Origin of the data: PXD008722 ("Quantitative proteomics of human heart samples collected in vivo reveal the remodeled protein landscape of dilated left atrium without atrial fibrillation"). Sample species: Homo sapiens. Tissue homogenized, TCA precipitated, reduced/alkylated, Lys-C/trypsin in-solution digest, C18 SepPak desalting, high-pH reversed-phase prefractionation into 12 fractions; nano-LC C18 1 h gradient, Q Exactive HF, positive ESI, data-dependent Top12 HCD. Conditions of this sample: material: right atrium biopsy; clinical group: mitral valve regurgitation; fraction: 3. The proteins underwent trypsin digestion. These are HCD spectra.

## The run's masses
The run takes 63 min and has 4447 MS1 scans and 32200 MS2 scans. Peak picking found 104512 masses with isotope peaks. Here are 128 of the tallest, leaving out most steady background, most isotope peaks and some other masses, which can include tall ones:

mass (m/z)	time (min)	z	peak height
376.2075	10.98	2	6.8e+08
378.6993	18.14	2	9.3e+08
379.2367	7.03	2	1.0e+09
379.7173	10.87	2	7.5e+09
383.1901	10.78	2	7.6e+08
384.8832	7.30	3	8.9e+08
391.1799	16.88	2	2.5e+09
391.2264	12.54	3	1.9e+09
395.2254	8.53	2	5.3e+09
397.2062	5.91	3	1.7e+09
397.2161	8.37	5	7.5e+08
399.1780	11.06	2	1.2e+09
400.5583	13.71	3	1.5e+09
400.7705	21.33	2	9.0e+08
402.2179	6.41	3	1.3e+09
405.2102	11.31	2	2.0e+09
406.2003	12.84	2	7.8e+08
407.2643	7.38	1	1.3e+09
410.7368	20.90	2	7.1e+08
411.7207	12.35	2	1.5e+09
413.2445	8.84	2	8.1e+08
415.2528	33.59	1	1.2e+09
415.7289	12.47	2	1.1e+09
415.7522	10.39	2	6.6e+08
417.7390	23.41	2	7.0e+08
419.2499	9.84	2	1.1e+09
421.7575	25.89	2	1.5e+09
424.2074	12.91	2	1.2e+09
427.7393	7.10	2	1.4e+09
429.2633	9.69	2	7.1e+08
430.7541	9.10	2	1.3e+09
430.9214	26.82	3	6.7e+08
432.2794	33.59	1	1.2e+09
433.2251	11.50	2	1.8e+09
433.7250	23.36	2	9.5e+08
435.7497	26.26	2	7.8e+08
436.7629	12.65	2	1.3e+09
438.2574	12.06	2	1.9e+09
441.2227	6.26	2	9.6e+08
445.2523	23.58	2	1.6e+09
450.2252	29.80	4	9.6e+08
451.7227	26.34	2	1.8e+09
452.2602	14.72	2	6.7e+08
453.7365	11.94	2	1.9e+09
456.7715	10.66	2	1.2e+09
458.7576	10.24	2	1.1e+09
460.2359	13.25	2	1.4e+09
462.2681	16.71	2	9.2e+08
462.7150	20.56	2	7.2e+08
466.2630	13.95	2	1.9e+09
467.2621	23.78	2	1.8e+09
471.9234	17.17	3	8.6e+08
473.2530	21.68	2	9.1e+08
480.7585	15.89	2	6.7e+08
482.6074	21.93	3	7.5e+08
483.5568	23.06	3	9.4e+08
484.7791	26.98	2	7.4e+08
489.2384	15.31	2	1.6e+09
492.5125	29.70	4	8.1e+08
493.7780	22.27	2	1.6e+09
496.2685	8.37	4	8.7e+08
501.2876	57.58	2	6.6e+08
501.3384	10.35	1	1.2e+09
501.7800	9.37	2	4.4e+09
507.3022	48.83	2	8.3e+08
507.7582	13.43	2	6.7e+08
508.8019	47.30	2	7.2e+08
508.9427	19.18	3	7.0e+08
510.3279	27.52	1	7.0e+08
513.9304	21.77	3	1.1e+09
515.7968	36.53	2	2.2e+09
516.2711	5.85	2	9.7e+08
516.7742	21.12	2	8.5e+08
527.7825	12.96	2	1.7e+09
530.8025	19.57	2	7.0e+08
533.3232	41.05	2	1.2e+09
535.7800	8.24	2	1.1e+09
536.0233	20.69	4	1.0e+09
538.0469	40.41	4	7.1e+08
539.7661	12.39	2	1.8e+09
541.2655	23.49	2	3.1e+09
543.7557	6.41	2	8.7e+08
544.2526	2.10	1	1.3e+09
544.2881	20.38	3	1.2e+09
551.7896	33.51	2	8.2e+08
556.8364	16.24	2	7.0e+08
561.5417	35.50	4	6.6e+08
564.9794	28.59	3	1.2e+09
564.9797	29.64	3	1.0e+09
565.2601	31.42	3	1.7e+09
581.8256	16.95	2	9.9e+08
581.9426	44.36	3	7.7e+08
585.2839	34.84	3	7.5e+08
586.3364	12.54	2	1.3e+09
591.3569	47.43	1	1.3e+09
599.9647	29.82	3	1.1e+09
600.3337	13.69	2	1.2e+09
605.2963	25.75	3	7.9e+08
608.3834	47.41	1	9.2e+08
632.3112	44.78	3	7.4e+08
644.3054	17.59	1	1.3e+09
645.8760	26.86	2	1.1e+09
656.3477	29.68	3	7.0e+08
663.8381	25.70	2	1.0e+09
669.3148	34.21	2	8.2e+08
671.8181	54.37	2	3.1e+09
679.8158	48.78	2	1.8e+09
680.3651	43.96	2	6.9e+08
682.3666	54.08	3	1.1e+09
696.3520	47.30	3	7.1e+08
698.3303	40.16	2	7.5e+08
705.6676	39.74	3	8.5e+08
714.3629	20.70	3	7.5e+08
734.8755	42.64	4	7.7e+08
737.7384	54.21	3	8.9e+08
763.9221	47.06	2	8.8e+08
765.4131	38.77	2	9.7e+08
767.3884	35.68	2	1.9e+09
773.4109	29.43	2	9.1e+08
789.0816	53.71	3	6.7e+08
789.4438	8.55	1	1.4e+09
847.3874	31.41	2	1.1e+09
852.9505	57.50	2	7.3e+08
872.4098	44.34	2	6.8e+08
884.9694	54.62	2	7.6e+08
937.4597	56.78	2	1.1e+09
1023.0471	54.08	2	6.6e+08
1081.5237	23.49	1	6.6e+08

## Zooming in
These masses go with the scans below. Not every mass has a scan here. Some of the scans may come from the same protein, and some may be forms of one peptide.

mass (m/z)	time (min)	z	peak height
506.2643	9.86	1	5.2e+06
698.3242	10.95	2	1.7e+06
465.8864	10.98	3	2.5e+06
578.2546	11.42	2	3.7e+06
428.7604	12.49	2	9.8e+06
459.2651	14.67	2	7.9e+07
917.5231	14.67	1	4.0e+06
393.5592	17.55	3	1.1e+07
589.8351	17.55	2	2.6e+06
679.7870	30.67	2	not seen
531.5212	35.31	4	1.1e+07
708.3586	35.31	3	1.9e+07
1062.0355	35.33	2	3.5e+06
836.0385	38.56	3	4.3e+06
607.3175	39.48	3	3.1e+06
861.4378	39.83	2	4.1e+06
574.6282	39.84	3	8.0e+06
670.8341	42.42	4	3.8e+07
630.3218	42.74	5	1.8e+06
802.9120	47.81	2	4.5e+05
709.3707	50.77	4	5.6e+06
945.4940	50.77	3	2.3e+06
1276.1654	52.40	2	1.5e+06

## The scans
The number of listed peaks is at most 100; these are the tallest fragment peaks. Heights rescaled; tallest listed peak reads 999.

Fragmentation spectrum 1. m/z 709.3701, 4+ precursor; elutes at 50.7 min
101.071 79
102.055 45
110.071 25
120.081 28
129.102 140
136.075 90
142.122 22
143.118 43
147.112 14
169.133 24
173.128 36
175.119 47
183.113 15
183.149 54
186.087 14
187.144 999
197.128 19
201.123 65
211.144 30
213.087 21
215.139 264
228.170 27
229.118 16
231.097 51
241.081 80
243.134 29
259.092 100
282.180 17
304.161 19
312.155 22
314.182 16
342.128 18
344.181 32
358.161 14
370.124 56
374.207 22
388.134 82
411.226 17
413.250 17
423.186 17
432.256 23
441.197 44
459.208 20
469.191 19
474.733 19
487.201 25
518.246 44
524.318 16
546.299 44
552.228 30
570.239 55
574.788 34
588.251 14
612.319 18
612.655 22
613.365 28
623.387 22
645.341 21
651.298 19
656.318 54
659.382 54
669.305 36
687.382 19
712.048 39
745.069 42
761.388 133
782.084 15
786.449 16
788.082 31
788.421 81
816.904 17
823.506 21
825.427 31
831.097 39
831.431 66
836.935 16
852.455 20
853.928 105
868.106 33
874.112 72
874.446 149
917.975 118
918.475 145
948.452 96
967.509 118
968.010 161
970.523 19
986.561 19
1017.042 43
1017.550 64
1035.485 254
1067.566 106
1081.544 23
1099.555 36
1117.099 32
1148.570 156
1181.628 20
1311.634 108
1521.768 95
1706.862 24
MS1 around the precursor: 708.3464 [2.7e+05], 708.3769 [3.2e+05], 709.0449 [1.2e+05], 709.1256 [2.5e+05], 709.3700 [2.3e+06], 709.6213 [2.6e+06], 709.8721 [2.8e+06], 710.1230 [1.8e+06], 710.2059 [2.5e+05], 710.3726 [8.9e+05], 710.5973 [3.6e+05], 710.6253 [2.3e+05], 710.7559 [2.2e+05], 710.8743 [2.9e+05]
Putative peptide: TLEEEVTVVKGQPLYLSC(+57.02)ELNKER 99%
Fragment ions: 101.07 [imm Q], 102.06 [imm E], 136.08 [imm Y], 173.13 [internal-VT-28], 175.12 [y1], 183.11 [internal-VT-18], 183.15 [internal-PL-28], 186.09 [internal-GQ], 187.14 [a2], 197.13 [b2-18], 201.12 [internal-VT], 211.14 [internal-PL], 215.14 [b2], 228.17 [internal-VK], 229.12 [internal-EV], 231.10 [internal-EE-28], 241.08 [internal-EE-18], 243.13 [internal-LE], 259.09 [internal-EE], 304.16 [y2], 314.18 [internal-KGQ], 344.18 [b3], 358.16 [internal-EEV], 370.12 [internal-EEE-18], 374.21 [internal-PLY], 388.13 [internal-EEE], 413.25 [internal-VKGQ], 432.26 [y3], 459.21 [internal-EEVT], 474.73 [y7^2], 487.20 [internal-EEEV], 518.25 [y8^2], 546.30 [y4], 574.79 [y9^2], 612.32 [y15^3], 612.66 [y15^3+i], 645.34 [y16^3], 656.32 [y10^2], 659.38 [y5], 712.05 [y18^3], 745.07 [y19^3], 761.39 [y12^2], 788.08 [y20^3], 788.42 [y6], 816.90 [y13-17^2], 831.10 [y21^3], 831.43 [y21^3+i], 853.93 [y14^2], 874.11 [y22^3], 874.45 [y22^3+i], 917.98 [y15^2], 918.48 [y15^2+i], 948.45 [y7], 967.51 [y16^2], 968.01 [y16^2+i], 1017.04 [y17^2], 1017.55 [y17^2+i], 1035.49 [y8], 1067.57 [y18^2], 1117.10 [y19^2], 1148.57 [y9], 1181.63 [y20^2], 1311.63 [y10], 1521.77 [y12], 1706.86 [y14]

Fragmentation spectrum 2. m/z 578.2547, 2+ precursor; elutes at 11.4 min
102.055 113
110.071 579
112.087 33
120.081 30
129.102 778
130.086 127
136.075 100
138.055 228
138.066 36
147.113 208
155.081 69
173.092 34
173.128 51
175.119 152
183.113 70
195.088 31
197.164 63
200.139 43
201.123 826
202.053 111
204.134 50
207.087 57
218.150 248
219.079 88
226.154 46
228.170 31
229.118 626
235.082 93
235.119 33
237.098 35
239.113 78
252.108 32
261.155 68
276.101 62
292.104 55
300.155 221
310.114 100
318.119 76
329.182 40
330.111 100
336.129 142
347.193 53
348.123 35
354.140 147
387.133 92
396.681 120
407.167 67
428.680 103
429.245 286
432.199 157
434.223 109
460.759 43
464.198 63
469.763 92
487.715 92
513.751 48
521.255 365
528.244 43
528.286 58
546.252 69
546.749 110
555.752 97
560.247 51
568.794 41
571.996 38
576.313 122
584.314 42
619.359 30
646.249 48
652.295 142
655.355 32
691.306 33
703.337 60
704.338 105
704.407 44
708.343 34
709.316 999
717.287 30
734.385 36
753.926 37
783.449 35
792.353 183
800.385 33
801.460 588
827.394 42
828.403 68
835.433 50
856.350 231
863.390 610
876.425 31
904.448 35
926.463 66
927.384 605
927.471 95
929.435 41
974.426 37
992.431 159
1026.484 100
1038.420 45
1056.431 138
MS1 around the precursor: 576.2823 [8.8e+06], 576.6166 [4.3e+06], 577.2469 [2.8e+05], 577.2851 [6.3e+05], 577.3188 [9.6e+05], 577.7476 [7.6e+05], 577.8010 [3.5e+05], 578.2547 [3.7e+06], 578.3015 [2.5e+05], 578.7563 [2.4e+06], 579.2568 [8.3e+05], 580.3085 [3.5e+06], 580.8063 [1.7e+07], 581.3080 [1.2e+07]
Putative peptide: VEAM(+15.99)GMSSEAK 99%
Fragment ions: 102.06 [imm E], 129.10 [y1-18], 130.09 [y1-17], 147.11 [y1], 200.14 [y2-18], 201.12 [a2], 218.15 [y2], 229.12 [b2], 276.10 [internal-AM(+15.99)G], 300.16 [b3], 329.18 [y3-18], 330.11 [internal-EAM(+15.99)-18], 347.19 [y3], 348.12 [internal-EAM(+15.99)], 396.68 [y8-64^2], 428.68 [y8^2], 432.20 [y9-64^2], 434.22 [y4], 464.20 [y9^2], 521.26 [y5], 546.25 [precursor-64^2], 652.30 [y6], 691.31 [y7-18], 709.32 [y7], 792.35 [y8-64], 856.35 [y8], 863.39 [y9-64], 927.38 [y9], 992.43 [y10-64], 1038.42 [y10-18], 1056.43 [y10]

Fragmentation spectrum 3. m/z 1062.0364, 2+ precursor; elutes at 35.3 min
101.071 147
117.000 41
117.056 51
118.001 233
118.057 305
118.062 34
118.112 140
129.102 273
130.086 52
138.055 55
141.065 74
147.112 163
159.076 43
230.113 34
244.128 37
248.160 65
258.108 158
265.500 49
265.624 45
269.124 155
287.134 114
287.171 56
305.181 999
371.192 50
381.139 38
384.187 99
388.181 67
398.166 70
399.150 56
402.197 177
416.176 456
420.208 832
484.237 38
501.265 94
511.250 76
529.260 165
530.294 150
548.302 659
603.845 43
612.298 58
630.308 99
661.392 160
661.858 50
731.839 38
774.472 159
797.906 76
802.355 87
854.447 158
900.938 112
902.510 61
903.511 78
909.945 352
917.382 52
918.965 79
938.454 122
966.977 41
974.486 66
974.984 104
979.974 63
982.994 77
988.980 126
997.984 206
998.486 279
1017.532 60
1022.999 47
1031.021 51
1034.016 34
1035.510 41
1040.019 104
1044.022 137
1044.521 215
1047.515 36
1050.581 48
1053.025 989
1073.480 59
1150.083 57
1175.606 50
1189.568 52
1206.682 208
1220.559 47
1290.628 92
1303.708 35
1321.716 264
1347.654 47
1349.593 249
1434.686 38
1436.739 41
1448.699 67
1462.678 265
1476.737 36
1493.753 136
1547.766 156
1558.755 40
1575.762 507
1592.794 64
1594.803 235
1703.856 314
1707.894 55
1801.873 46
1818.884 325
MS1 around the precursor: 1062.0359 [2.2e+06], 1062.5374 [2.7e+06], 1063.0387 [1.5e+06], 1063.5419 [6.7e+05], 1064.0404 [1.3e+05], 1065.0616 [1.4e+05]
Putative peptide: GTQEITGDDRFELIKDGTK 99%
Fragment ions: 101.07 [imm Q], 129.10 [y1-18], 130.09 [y1-17], 141.07 [b2-18], 147.11 [y1], 159.08 [b2], 230.11 [internal-TQ], 244.13 [internal-KD], 248.16 [y2], 258.11 [internal-QE], 269.12 [b3-18], 287.13 [b3], 287.17 [y3-18], 305.18 [y3], 371.19 [internal-QEI], 388.18 [a4], 398.17 [b4-18], 399.15 [b4-17], 402.20 [y4-18], 416.18 [b4], 420.21 [y4], 501.27 [a5], 511.25 [b5-18], 529.26 [b5], 530.29 [y5-18], 548.30 [y5], 603.85 [y10^2], 612.30 [b6-18], 630.31 [b6], 661.39 [y6], 731.84 [b13^2], 774.47 [y7], 797.91 [y14^2], 802.36 [b8], 854.45 [y15^2], 900.94 [b16-18^2], 903.51 [y8], 909.95 [b16^2], 917.38 [b9], 918.97 [y16^2], 938.45 [b17^2], 974.49 [y17-17^2], 974.98 [y17-17^2+i], 979.97 [b18-18^2], 982.99 [y17^2], 988.98 [b18^2], 1050.58 [y9], 1053.03 [precursor-18^2], 1073.48 [b10], 1206.68 [y10], 1220.56 [b11], 1303.71 [y11-18], 1321.72 [y11], 1349.59 [b12], 1434.69 [a13], 1436.74 [y12], 1462.68 [b13], 1476.74 [y13-17], 1493.75 [y13], 1547.77 [a14], 1575.76 [b14], 1594.80 [y14], 1703.86 [b15], 1707.89 [y15], 1818.88 [b16]

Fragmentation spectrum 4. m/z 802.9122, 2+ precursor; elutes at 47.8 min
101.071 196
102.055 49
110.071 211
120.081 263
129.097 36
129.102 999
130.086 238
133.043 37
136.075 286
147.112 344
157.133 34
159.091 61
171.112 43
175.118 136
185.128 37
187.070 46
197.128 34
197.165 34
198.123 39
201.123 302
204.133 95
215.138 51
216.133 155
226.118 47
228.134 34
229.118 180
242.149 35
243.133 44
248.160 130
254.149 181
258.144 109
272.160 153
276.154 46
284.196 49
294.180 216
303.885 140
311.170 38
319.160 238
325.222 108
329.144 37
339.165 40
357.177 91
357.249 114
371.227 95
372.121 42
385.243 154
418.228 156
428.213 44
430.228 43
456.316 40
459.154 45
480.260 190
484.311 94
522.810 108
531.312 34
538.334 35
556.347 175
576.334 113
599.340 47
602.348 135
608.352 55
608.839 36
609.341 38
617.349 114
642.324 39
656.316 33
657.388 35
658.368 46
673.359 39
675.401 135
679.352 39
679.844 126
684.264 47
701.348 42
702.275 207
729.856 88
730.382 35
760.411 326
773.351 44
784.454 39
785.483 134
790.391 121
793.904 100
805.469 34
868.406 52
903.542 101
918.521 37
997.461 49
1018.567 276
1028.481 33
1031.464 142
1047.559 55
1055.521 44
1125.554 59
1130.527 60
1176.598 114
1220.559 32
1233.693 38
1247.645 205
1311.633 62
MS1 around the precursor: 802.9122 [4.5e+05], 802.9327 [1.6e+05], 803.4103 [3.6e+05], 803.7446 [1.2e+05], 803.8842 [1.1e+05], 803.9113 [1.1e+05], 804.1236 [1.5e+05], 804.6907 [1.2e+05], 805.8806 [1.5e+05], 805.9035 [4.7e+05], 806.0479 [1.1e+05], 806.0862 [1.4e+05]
Putative peptide: C(+39.99)EVSKDVPVKWFK 70%
Fragment ions: 102.06 [imm E], 120.08 [imm F], 129.10 [y1-18], 130.09 [y1-17], 147.11 [y1], 159.09 [imm W], 294.18 [y2], 325.22 [internal-PVK], 372.12 [b3], 430.23 [internal-VSKD], 459.15 [b4], 480.26 [y3], 608.35 [y4], 608.84 [y10-17^2], 609.34 [y10-17^2+i], 617.35 [y10^2], 656.32 [b11^2], 658.37 [y11-17^2], 684.26 [b6-18], 702.28 [b6], 729.86 [b12^2], 793.90 [precursor-18^2], 903.54 [y7], 997.46 [b9], 1018.57 [y8], 1125.55 [b10], 1233.69 [y10], 1311.63 [b11]

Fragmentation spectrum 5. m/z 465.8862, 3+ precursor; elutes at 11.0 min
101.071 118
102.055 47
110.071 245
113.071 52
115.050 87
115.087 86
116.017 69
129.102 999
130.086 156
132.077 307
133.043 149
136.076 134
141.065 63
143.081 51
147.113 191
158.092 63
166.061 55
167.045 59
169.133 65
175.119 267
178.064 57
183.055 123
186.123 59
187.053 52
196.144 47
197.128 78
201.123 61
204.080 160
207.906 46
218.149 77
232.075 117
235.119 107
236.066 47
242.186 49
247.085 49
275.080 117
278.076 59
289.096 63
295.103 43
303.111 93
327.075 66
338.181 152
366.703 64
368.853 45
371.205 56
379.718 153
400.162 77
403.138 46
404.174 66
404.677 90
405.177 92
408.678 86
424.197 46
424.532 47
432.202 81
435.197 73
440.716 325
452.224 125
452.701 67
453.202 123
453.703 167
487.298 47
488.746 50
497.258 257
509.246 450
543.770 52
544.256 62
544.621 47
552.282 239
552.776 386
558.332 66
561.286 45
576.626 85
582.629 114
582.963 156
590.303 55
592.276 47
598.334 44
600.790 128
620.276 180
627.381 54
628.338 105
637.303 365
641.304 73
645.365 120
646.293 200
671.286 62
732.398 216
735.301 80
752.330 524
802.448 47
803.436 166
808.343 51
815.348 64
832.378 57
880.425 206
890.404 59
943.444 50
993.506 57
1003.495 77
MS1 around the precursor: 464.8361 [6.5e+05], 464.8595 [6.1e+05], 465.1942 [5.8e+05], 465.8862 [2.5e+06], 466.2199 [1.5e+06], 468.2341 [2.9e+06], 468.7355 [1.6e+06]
Putative peptide: NC(+57.02)QLKDQGNYR 99%
Fragment ions: 101.07 [imm Q], 133.04 [imm C(cam)], 136.08 [imm Y], 158.09 [y1-17], 175.12 [y1], 247.09 [a2], 275.08 [b2], 338.18 [y2], 403.14 [b3], 432.20 [y7-17^2], 435.20 [y3-17], 440.72 [y7^2], 452.22 [y3], 488.75 [y8-17^2], 497.26 [y8^2], 509.25 [y4], 552.28 [y9-18^2], 552.78 [y9-17^2], 561.29 [y9^2], 620.28 [y5-17], 637.30 [y5], 641.30 [y10^2], 735.30 [y6-17], 752.33 [y6], 880.43 [y7], 993.51 [y8]

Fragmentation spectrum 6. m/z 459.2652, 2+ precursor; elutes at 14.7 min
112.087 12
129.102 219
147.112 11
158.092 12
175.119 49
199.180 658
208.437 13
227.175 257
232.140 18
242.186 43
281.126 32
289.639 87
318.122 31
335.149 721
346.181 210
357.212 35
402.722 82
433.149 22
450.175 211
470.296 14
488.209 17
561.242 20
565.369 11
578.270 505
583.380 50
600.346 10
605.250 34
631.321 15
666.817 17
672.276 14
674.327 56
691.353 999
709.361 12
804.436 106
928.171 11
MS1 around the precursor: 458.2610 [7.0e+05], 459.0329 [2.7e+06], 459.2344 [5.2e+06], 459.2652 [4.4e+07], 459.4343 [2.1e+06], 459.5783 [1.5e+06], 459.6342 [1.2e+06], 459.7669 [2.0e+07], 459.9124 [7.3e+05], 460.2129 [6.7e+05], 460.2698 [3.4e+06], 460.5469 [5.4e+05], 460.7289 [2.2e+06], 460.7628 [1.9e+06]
Putative peptide: LIIKDC(+57.02)R 98%
Fragment ions: 112.09 [imm R-17], 158.09 [y1-17], 175.12 [y1], 199.18 [a2], 227.18 [b2], 242.19 [internal-IK], 281.13 [y4-17^2], 289.64 [y4^2], 318.12 [y2-17], 335.15 [y2], 346.18 [y5^2], 357.21 [internal-IKD], 402.72 [y6^2], 433.15 [y3-17], 450.18 [y3], 470.30 [internal-IIKD], 561.24 [y4-17], 565.37 [b5-18], 578.27 [y4], 583.38 [b5], 674.33 [y5-17], 691.35 [y5], 804.44 [y6]

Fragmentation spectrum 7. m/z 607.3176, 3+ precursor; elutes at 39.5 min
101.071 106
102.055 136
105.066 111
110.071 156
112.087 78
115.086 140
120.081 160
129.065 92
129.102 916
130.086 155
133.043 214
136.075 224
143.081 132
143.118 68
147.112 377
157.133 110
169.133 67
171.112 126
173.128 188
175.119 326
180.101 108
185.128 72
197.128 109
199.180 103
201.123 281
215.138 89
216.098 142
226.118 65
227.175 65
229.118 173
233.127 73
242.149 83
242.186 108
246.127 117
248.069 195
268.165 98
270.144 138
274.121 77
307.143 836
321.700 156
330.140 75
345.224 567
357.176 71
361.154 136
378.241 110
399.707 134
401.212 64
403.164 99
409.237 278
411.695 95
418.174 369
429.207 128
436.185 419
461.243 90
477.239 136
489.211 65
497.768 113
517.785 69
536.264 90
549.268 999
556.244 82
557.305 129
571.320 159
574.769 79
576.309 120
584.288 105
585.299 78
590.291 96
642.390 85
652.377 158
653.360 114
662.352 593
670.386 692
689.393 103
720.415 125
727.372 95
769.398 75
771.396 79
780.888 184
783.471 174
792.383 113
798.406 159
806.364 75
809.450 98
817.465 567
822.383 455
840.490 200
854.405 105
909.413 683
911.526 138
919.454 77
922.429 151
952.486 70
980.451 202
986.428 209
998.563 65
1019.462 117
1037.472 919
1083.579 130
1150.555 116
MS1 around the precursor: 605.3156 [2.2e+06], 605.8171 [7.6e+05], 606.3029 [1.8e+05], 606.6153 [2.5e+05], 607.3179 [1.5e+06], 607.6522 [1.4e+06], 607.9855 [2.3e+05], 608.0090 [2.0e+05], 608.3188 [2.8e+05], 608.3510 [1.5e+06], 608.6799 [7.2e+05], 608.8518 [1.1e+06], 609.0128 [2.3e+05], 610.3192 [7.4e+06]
Putative peptide: LKNTGGVLGASC(+57.02)ILEC(+57.02)K 99%
Fragment ions: 101.07 [internal-GA-28], 102.06 [imm E], 129.07 [internal-GA], 129.10 [y1-18], 130.09 [y1-17], 133.04 [imm C(cam)], 143.12 [internal-LG-28], 147.11 [y1], 171.11 [internal-LG], 199.18 [internal-IL-28], 216.10 [internal-NT], 227.18 [internal-IL], 242.15 [internal-LGA], 242.19 [b2], 246.13 [internal-C(+57.02)I-28], 248.07 [internal-SC(+57.02)], 274.12 [internal-C(+57.02)I], 307.14 [y2], 330.14 [internal-NTGG], 361.15 [internal-SC(+57.02)I], 401.21 [internal-KNTG], 403.16 [internal-LEC(+57.02)], 411.70 [y6^2], 418.17 [y3-18], 436.19 [y3], 549.27 [y4], 571.32 [b6], 642.39 [a7], 652.38 [b7-18], 653.36 [b7-17], 662.35 [y5], 670.39 [b7], 783.47 [b8], 822.38 [y6], 840.49 [b9], 909.41 [y7], 911.53 [b10], 980.45 [y8], 998.56 [b11], 1019.46 [y9-18], 1037.47 [y9], 1150.56 [y10]

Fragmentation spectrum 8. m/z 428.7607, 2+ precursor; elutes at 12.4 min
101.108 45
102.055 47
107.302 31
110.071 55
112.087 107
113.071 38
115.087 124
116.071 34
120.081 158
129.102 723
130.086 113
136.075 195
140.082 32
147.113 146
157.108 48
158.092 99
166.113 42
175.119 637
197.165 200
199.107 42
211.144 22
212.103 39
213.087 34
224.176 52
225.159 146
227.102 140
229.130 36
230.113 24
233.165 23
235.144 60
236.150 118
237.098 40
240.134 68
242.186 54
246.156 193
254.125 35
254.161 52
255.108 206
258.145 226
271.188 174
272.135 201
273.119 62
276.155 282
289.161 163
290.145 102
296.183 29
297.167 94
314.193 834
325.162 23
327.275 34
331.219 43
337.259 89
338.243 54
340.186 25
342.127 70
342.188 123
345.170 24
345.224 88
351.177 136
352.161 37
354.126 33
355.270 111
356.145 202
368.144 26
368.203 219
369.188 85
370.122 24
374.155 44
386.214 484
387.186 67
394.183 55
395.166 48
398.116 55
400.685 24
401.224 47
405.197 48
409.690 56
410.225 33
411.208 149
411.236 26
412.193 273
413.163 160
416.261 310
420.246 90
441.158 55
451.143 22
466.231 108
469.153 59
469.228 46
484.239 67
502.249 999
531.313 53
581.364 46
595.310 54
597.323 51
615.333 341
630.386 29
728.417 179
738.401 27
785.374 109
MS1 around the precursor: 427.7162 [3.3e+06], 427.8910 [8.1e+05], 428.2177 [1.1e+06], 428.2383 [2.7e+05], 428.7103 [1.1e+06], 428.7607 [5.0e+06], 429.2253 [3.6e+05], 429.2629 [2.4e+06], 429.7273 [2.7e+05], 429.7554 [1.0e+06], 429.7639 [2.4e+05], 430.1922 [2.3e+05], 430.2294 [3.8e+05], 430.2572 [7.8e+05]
Putative peptide: KLIPEEK 98%
Fragment ions: 101.11 [a1], 102.06 [imm E], 129.10 [y1-18], 130.09 [y1-17], 147.11 [y1], 224.18 [b2-18], 225.16 [b2-17], 242.19 [b2], 258.15 [y2-18], 276.16 [y2], 327.28 [a3], 337.26 [b3-18], 338.24 [b3-17], 340.19 [internal-IPE], 355.27 [b3], 356.15 [internal-PEE], 387.19 [y3-18], 405.20 [y3], 420.25 [precursor-17^2], 469.23 [internal-IPEE], 484.24 [y4-18], 502.25 [y4], 581.36 [b5], 597.32 [y5-18], 615.33 [y5], 728.42 [y6]

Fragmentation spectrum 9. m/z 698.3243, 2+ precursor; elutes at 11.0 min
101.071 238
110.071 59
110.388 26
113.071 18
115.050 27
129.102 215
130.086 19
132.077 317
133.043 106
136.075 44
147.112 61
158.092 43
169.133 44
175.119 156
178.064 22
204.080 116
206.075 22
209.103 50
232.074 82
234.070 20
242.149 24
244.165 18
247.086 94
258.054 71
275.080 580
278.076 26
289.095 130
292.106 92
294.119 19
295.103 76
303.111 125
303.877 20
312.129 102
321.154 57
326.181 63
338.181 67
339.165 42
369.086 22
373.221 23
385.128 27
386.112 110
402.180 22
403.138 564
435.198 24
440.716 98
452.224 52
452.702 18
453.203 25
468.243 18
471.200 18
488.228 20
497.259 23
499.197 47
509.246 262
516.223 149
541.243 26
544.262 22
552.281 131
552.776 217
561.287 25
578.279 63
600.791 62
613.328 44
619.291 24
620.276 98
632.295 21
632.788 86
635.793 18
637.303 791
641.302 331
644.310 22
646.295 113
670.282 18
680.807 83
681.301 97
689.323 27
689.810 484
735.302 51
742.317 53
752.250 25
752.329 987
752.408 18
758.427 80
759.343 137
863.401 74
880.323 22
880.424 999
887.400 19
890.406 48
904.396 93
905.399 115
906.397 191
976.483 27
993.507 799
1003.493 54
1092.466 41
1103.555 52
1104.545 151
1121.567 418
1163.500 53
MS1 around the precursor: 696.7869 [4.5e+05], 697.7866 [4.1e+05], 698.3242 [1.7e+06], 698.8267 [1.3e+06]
The same neutral mass as scan 5, in a different charge state and at about the same time. Shared peaks include scan 5's y5, y6, y7, y7^2, y8, y8^2, y9^2 and y10^2.
Putative peptide: NC(+57.02)QLKDQGNYR 99%
Fragment ions: 101.07 [imm Q], 133.04 [imm C(cam)], 136.08 [imm Y], 158.09 [y1-17], 175.12 [y1], 242.15 [internal-QL], 247.09 [a2], 258.05 [b2-17], 275.08 [b2], 289.10 [internal-C(+57.02)Q], 321.15 [y2-17], 338.18 [y2], 385.13 [b3-18], 386.11 [b3-17], 402.18 [internal-C(+57.02)QL], 403.14 [b3], 435.20 [y3-17], 440.72 [y7^2], 452.22 [y3], 488.23 [a4], 497.26 [y8^2], 499.20 [b4-17], 509.25 [y4], 516.22 [b4], 552.28 [y9-18^2], 552.78 [y9-17^2], 561.29 [y9^2], 620.28 [y5-17], 632.30 [y10-18^2], 632.79 [y10-17^2], 637.30 [y5], 641.30 [y10^2], 644.31 [b5], 689.32 [precursor-18^2], 689.81 [precursor-17^2], 735.30 [y6-17], 742.32 [b6-17], 752.33 [y6], 759.34 [b6], 863.40 [y7-17], 880.42 [y7], 887.40 [b7], 976.48 [y8-17], 993.51 [y8], 1103.56 [y9-18], 1104.55 [y9-17], 1121.57 [y9]

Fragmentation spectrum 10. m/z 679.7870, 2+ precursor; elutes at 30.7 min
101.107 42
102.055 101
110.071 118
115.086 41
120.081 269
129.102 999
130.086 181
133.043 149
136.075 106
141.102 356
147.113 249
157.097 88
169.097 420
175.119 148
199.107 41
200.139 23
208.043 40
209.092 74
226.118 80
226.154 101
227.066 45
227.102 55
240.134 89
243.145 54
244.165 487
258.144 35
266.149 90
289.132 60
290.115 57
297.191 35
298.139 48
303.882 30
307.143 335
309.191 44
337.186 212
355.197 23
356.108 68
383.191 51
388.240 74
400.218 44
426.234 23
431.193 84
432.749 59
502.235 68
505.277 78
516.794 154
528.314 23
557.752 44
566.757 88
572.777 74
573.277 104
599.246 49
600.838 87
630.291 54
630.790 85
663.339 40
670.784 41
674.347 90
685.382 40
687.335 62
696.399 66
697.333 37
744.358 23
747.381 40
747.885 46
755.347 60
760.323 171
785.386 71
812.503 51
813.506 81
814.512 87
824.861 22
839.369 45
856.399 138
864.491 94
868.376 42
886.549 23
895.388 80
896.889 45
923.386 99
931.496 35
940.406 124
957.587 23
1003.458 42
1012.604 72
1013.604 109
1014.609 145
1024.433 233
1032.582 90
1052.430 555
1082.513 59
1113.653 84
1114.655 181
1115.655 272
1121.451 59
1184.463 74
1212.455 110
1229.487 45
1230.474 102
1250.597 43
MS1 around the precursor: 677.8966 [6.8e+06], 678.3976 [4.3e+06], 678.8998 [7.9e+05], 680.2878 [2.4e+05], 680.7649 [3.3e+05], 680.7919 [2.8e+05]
Putative peptide: (-17.03)-QDEFTRYEC(+57.02)K 99%
Fragment ions: 101.11 [imm K], 102.06 [imm E], 120.08 [imm F], 129.10 [y1-18], 130.09 [y1-17], 133.04 [imm C(cam)], 136.08 [imm Y], 147.11 [y1], 227.07 [b2], 289.13 [y2-18], 290.12 [y2-17], 307.14 [y2], 356.11 [b3], 502.24 [y7^2], 557.75 [y8-18^2], 566.76 [y8^2], 599.25 [y4], 670.78 [precursor-18^2], 755.35 [y5], 760.32 [b6], 839.37 [y6-17], 856.40 [y6], 895.39 [a7], 923.39 [b7], 1003.46 [y7], 1024.43 [a8], 1052.43 [b8], 1184.46 [a9], 1212.46 [b9]

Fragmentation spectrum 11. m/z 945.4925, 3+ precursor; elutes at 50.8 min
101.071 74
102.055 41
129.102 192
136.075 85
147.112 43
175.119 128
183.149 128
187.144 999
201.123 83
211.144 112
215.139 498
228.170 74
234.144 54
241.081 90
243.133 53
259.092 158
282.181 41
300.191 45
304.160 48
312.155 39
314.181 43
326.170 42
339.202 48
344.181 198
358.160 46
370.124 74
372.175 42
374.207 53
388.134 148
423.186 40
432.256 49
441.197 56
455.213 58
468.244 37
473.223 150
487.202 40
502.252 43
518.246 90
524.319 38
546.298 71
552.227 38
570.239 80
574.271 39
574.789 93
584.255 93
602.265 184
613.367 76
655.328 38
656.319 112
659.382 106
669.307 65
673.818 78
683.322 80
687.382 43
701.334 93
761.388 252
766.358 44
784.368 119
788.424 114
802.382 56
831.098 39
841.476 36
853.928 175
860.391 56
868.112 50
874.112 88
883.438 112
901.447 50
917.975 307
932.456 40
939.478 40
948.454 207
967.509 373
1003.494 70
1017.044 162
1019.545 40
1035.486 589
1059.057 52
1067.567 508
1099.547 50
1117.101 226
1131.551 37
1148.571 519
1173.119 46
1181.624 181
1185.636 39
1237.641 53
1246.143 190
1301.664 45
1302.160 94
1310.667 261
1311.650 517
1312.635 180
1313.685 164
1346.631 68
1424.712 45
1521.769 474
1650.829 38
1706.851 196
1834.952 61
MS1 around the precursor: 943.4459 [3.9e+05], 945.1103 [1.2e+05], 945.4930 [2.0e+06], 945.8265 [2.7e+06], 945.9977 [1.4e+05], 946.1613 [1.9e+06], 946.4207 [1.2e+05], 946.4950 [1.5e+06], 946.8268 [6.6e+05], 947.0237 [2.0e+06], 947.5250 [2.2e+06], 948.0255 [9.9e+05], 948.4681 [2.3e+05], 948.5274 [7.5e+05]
The same neutral mass as scan 1, in a different charge state and at about the same time. The peaks in common include scan 1's y15^2, y16^2, y17^2, y18^2, y19^2, y20^2, y21^3 and y22^3.
Putative peptide: TLEEEVTVVKGQPLYLSC(+57.02)ELNKER 99%
Fragment ions: 101.07 [imm Q], 102.06 [imm E], 136.08 [imm Y], 175.12 [y1], 183.15 [internal-PL-28], 187.14 [a2], 201.12 [internal-VT], 211.14 [internal-PL], 215.14 [b2], 228.17 [internal-VK], 241.08 [internal-EE-18], 243.13 [internal-LE], 259.09 [internal-EE], 282.18 [internal-VTV-18], 300.19 [internal-VTV], 304.16 [y2], 314.18 [internal-KGQ], 326.17 [b3-18], 339.20 [internal-QPL], 344.18 [b3], 358.16 [internal-EEV], 370.12 [internal-EEE-18], 372.18 [internal-LEE], 374.21 [internal-PLY], 388.13 [internal-EEE], 432.26 [y3], 455.21 [b4-18], 473.22 [b4], 487.20 [internal-EEEV], 518.25 [y8^2], 546.30 [y4], 574.27 [a5], 574.79 [y9^2], 584.26 [b5-18], 602.27 [b5], 656.32 [y10^2], 659.38 [y5], 683.32 [b6-18], 701.33 [b6], 761.39 [y12^2], 784.37 [b7-18], 788.42 [y6], 802.38 [b7], 831.10 [y21^3], 853.93 [y14^2], 874.11 [y22^3], 883.44 [b8-18], 901.45 [b8], 917.98 [y15^2], 939.48 [precursor-18^3], 948.45 [y7], 967.51 [y16^2], 1017.04 [y17^2], 1035.49 [y8], 1059.06 [y18-17^2], 1067.57 [y18^2], 1117.10 [y19^2], 1131.55 [y9-17], 1148.57 [y9], 1173.12 [y20-17^2], 1181.62 [y20^2], 1185.64 [b11], 1237.64 [y21-17^2], 1246.14 [y21^2], 1301.66 [y22-18^2], 1302.16 [y22-17^2], 1310.67 [y22^2], 1313.69 [b12], 1424.71 [y11], 1521.77 [y12], 1706.85 [y14], 1834.95 [y15]

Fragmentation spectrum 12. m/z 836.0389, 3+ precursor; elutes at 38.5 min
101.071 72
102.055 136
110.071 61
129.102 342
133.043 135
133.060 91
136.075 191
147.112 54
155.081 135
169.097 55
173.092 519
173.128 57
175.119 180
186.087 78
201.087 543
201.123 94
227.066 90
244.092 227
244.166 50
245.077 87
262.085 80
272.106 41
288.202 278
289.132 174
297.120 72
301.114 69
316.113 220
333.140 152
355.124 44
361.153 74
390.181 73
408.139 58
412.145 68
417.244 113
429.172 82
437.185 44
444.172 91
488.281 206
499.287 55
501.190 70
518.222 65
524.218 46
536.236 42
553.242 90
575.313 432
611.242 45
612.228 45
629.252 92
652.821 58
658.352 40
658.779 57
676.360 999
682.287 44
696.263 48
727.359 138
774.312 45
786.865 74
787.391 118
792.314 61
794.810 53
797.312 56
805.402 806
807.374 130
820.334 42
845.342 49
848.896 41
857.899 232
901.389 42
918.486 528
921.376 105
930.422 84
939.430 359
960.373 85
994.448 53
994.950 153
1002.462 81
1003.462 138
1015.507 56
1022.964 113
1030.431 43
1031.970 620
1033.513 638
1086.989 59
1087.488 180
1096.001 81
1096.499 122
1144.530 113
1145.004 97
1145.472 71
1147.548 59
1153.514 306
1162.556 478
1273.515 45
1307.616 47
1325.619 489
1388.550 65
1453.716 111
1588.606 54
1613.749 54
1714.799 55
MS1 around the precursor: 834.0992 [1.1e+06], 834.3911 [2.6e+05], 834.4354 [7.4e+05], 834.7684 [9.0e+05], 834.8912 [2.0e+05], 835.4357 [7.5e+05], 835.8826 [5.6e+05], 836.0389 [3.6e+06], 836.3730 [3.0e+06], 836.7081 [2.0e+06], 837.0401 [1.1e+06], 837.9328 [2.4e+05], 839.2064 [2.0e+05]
Putative peptide: AEDQGQYTC(+57.02)KYEDLETSAELR 99%
Fragment ions: 101.07 [imm Q], 102.06 [imm E], 133.04 [imm C(cam)], 136.08 [imm Y], 173.09 [a2], 175.12 [y1], 186.09 [internal-QG], 201.09 [b2], 227.07 [internal-ED-18], 244.09 [internal-DQ], 245.08 [internal-ED], 262.09 [internal-TC(+57.02)], 288.20 [y2], 289.13 [internal-C(+57.02)K], 301.11 [internal-DQG], 316.11 [b3], 390.18 [internal-TC(+57.02)K], 408.14 [internal-YED], 417.24 [y3], 429.17 [internal-DQGQ], 444.17 [b4], 488.28 [y4], 501.19 [b5], 536.24 [internal-KYED], 553.24 [internal-YTC(+57.02)K], 575.31 [y5], 611.24 [b6-18], 612.23 [b6-17], 629.25 [b6], 658.35 [y6-18], 676.36 [y6], 727.36 [y12^2], 787.39 [y7-18], 792.31 [b7], 794.81 [b13^2], 805.40 [y7], 807.37 [y13^2], 848.90 [y14-18^2], 857.90 [y14^2], 918.49 [y8], 930.42 [y15-18^2], 939.43 [y15^2], 994.45 [y16-18^2], 994.95 [y16-17^2], 1003.46 [y16^2], 1015.51 [y9-18], 1022.96 [y17-18^2], 1031.97 [y17^2], 1033.51 [y9], 1086.99 [y18-18^2], 1087.49 [y18-17^2], 1096.00 [y18^2], 1096.50 [y18^2+i], 1145.00 [y19-17^2], 1153.51 [y19^2], 1162.56 [y10], 1307.62 [y11-18], 1325.62 [y11], 1453.72 [y12], 1588.61 [b13], 1613.75 [y13], 1714.80 [y14]

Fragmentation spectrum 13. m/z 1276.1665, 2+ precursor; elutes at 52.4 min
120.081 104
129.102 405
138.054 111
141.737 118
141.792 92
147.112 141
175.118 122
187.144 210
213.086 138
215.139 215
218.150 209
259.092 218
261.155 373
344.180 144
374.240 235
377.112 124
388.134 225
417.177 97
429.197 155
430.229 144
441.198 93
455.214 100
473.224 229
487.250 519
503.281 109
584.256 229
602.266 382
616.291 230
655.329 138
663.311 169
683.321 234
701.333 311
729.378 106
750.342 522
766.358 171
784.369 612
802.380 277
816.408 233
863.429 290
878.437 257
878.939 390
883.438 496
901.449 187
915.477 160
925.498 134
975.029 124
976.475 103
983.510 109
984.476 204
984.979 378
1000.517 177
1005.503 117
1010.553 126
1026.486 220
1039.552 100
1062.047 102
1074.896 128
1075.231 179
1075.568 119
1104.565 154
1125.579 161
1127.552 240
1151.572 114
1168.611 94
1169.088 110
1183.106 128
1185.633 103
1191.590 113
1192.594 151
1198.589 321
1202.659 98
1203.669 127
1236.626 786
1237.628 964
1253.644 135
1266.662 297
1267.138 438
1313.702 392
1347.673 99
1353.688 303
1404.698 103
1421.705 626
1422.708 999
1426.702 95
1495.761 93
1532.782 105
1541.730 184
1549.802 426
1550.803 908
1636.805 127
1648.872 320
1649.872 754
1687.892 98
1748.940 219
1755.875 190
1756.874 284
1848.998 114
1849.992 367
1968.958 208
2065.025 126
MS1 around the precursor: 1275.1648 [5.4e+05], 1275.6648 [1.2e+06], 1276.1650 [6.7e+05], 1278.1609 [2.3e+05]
Putative peptide: TLEEEVTVVKGQPLYLSC(+57.02)ELNK with an M+2 precursor 99%
Fragment ions: 129.10 [y1-18], 147.11 [y1], 187.14 [a2], 215.14 [b2], 261.16 [y2], 344.18 [b3], 374.24 [y3], 377.11 [internal-SC(+57.02)E], 388.13 [internal-EEE], 455.21 [b4-18], 473.22 [b4], 503.28 [y4], 584.26 [b5-18], 602.27 [b5], 663.31 [y5], 683.32 [b6-18], 701.33 [b6], 750.34 [y6], 784.37 [b7-18], 802.38 [b7], 863.43 [y7], 883.44 [b8-18], 901.45 [b8], 1000.52 [b9], 1026.49 [y8], 1168.61 [b11-17], 1185.63 [b11], 1236.63 [y10], 1237.63 [y10+i], 1313.70 [b12], 1421.71 [y12], 1422.71 [y12+i], 1532.78 [y13-17], 1549.80 [y13], 1550.80 [y13+i], 1648.87 [y14], 1649.87 [y14+i], 1849.00 [y16], 1849.99 [y16+i]

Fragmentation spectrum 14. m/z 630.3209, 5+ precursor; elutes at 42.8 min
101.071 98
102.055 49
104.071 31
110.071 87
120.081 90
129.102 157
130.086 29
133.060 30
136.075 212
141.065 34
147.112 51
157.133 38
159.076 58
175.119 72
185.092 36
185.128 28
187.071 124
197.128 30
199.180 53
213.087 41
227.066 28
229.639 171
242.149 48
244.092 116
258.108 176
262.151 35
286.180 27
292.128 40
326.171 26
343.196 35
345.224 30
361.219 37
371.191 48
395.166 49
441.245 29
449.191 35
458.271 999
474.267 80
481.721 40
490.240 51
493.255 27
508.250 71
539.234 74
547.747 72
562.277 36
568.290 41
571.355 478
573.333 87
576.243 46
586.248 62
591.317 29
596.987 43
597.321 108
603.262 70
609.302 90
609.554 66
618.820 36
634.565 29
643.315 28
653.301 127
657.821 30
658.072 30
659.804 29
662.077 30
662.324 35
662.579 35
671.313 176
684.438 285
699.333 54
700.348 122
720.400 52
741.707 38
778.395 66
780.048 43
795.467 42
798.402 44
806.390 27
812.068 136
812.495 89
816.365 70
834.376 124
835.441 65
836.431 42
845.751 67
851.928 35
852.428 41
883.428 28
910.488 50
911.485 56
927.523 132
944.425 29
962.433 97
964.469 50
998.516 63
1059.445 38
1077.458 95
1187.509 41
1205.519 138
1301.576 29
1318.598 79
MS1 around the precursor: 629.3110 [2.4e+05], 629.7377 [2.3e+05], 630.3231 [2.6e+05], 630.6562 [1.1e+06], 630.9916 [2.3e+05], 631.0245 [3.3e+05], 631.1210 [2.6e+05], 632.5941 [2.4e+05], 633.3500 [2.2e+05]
Putative peptide: GEALLQTPDC(+57.02)EIKEEGKIHSLVLHNC(+57.02)R with an M+1 precursor 99%
Fragment ions: 101.07 [imm Q], 102.06 [imm E], 110.07 [imm H], 159.08 [a2], 175.12 [y1], 187.07 [b2], 258.11 [b3], 343.20 [a4], 371.19 [b4], 449.19 [y3], 568.29 [y9^2], 586.25 [y4], 699.33 [y5], 798.40 [y6], 812.07 [y20^3], 845.75 [y21^3], 910.49 [y15^2], 911.49 [y7], 998.52 [y8]

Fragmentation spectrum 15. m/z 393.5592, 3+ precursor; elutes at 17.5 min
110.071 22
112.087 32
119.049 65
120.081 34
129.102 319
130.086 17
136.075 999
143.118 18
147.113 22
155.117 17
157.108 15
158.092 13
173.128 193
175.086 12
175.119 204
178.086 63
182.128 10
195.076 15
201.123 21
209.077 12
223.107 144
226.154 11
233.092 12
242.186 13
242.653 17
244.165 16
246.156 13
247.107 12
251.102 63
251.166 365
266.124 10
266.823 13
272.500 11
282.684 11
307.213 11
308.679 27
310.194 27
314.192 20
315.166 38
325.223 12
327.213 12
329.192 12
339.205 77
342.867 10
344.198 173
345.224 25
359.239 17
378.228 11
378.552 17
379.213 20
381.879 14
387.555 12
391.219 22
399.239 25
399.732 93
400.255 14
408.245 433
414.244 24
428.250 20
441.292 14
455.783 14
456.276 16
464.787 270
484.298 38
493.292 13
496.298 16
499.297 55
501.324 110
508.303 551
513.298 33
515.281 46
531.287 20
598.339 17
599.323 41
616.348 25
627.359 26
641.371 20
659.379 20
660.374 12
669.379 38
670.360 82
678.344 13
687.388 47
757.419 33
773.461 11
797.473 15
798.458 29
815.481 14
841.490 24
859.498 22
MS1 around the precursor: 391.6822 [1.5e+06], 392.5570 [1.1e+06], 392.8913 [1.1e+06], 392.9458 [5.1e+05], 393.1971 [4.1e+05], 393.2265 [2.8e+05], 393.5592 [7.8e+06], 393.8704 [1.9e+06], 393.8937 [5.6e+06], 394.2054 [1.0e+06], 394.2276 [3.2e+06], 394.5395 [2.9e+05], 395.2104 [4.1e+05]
Putative peptide: YSIKADGLRR 99%
Fragment ions: 112.09 [imm R-17], 136.08 [imm Y], 157.11 [y1-18], 158.09 [y1-17], 173.13 [internal-SI-28], 175.12 [y1], 201.12 [internal-SI], 223.11 [a2], 233.09 [b2-18], 242.19 [internal-IK], 242.65 [y4-17^2], 251.10 [b2], 251.17 [y4^2], 272.50 [y7^3], 308.68 [y5^2], 310.19 [y8^3], 314.19 [y2-17], 315.17 [internal-KAD], 327.21 [internal-GLR], 339.21 [y9^3], 344.20 [y6^2], 387.56 [precursor-18^3], 399.24 [y7-18^2], 399.73 [y7-17^2], 400.26 [internal-SIKA], 408.25 [y7^2], 428.25 [internal-IKAD], 455.78 [y8-18^2], 456.28 [y8-17^2], 464.79 [y8^2], 484.30 [y4-17], 499.30 [y9-18^2], 501.32 [y4], 508.30 [y9^2], 598.34 [y5-18], 599.32 [y5-17], 616.35 [y5], 669.38 [y6-18], 670.36 [y6-17], 678.34 [b6], 687.39 [y6], 797.47 [y7-18], 798.46 [y7-17], 815.48 [y7]

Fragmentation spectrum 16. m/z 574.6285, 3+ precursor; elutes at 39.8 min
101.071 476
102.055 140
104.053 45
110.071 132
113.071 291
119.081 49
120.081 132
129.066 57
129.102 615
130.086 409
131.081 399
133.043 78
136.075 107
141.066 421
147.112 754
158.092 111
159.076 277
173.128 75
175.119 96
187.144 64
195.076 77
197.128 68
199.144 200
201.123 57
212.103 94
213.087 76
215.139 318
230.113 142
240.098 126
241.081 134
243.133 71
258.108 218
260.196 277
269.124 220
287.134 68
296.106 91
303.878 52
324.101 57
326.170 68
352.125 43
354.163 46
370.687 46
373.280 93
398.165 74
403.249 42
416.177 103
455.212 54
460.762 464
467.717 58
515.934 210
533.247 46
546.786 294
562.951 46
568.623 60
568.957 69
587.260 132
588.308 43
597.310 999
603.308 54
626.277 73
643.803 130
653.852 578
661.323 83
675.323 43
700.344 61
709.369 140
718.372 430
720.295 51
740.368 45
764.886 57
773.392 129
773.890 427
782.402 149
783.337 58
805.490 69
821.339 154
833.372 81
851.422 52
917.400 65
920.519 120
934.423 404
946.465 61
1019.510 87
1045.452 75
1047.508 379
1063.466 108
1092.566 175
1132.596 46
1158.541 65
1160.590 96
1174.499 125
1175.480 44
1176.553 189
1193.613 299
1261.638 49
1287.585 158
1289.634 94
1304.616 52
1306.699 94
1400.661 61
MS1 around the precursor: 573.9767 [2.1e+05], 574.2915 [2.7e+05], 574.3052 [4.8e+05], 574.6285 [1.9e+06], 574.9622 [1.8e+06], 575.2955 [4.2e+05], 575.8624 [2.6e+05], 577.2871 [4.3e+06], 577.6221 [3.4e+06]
Against scan 3, this peptide measures about 401.19 Da lighter. Recurring here: that scan's b2, b3, b4 and y1. Shifted by that mass, divided by the ion's charge: that scan's y6 to 260.20 (y2 here), y7 to 373.28 (y3 here), y10 to 805.49 (y6 here), y10^2 to 403.25 (y6^2 here), y11 to 920.52 (y7 here).
Putative peptide: GTQEITGDDRFELIK 99%
Fragment ions: 101.07 [imm Q], 102.06 [imm E], 120.08 [imm F], 129.10 [y1-18], 130.09 [y1-17], 131.08 [a2], 141.07 [b2-18], 147.11 [y1], 159.08 [b2], 187.14 [y3^2], 197.13 [internal-IT-18], 212.10 [internal-TQ-18], 215.14 [internal-IT], 230.11 [internal-TQ], 240.10 [internal-QE-18], 243.13 [internal-EI], 258.11 [internal-QE], 260.20 [y2], 269.12 [b3-18], 287.13 [b3], 373.28 [y3], 398.17 [b4-18], 403.25 [y6^2], 416.18 [b4], 460.76 [y7^2], 546.79 [y9^2], 568.62 [precursor-18^3], 568.96 [precursor-17^3], 588.31 [y10-18^2], 597.31 [y10^2], 653.85 [y11^2], 709.37 [y12-18^2], 718.37 [y12^2], 773.39 [y13-18^2], 773.89 [y13-17^2], 782.40 [y13^2], 805.49 [y6], 920.52 [y7], 1092.57 [y9], 1193.61 [y10], 1306.70 [y11]

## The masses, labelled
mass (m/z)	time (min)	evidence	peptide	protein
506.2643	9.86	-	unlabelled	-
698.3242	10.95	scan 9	NC(+57.02)QLKDQGNYR	TTN
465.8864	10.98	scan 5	NC(+57.02)QLKDQGNYR	TTN
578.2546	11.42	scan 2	VEAM(+15.99)GMSSEAK	TTN
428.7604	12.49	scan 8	KLIPEEK	TTN (or a close relative)
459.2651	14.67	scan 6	LIIKDC(+57.02)R	TTN (or a close relative)
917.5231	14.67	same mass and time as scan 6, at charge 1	LIIKDC(+57.02)R	TTN (or a close relative)
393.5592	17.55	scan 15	YSIKADGLRR	TTN
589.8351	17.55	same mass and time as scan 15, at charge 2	YSIKADGLRR	TTN
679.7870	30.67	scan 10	(-17.03)-QDEFTRYEC(+57.02)K	TTN
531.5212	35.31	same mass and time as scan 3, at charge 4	GTQEITGDDRFELIKDGTK	TTN
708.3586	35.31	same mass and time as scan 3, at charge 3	GTQEITGDDRFELIKDGTK	TTN
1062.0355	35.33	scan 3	GTQEITGDDRFELIKDGTK	TTN
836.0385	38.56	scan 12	AEDQGQYTC(+57.02)KYEDLETSAELR	TTN
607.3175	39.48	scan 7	LKNTGGVLGASC(+57.02)ILEC(+57.02)K	TTN
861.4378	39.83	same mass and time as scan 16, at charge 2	GTQEITGDDRFELIK	TTN
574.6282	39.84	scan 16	GTQEITGDDRFELIK	TTN
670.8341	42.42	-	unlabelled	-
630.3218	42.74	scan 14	GEALLQTPDC(+57.02)EIKEEGKIHSLVLHNC(+57.02)R with an M+1 precursor	TTN
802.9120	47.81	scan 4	C(+39.99)EVSKDVPVKWFK (uncertain)	TTN, if the peptide is right
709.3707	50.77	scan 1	TLEEEVTVVKGQPLYLSC(+57.02)ELNKER	TTN
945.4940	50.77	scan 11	TLEEEVTVVKGQPLYLSC(+57.02)ELNKER	TTN
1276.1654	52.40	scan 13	TLEEEVTVVKGQPLYLSC(+57.02)ELNK with an M+2 precursor	TTN

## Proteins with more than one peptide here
- Scans 1, 2, 3, 5, 6, 7, 8, 9, 10, 11, 12, 13, 14, 15 and 16: 13 peptides of Titin (TTN, Q8WZ42). These scans cover residues 6733-6749, 8246-8255, 9645-9655, 9735-9755, 10993-10999, 12144-12167, 12634-12643, 12802-12820, 12927-12937, 13070-13096 and 13806-13812 of its 34350 residues. 2 of the peptides could also come from a close relative. Scan 4 may belong here too.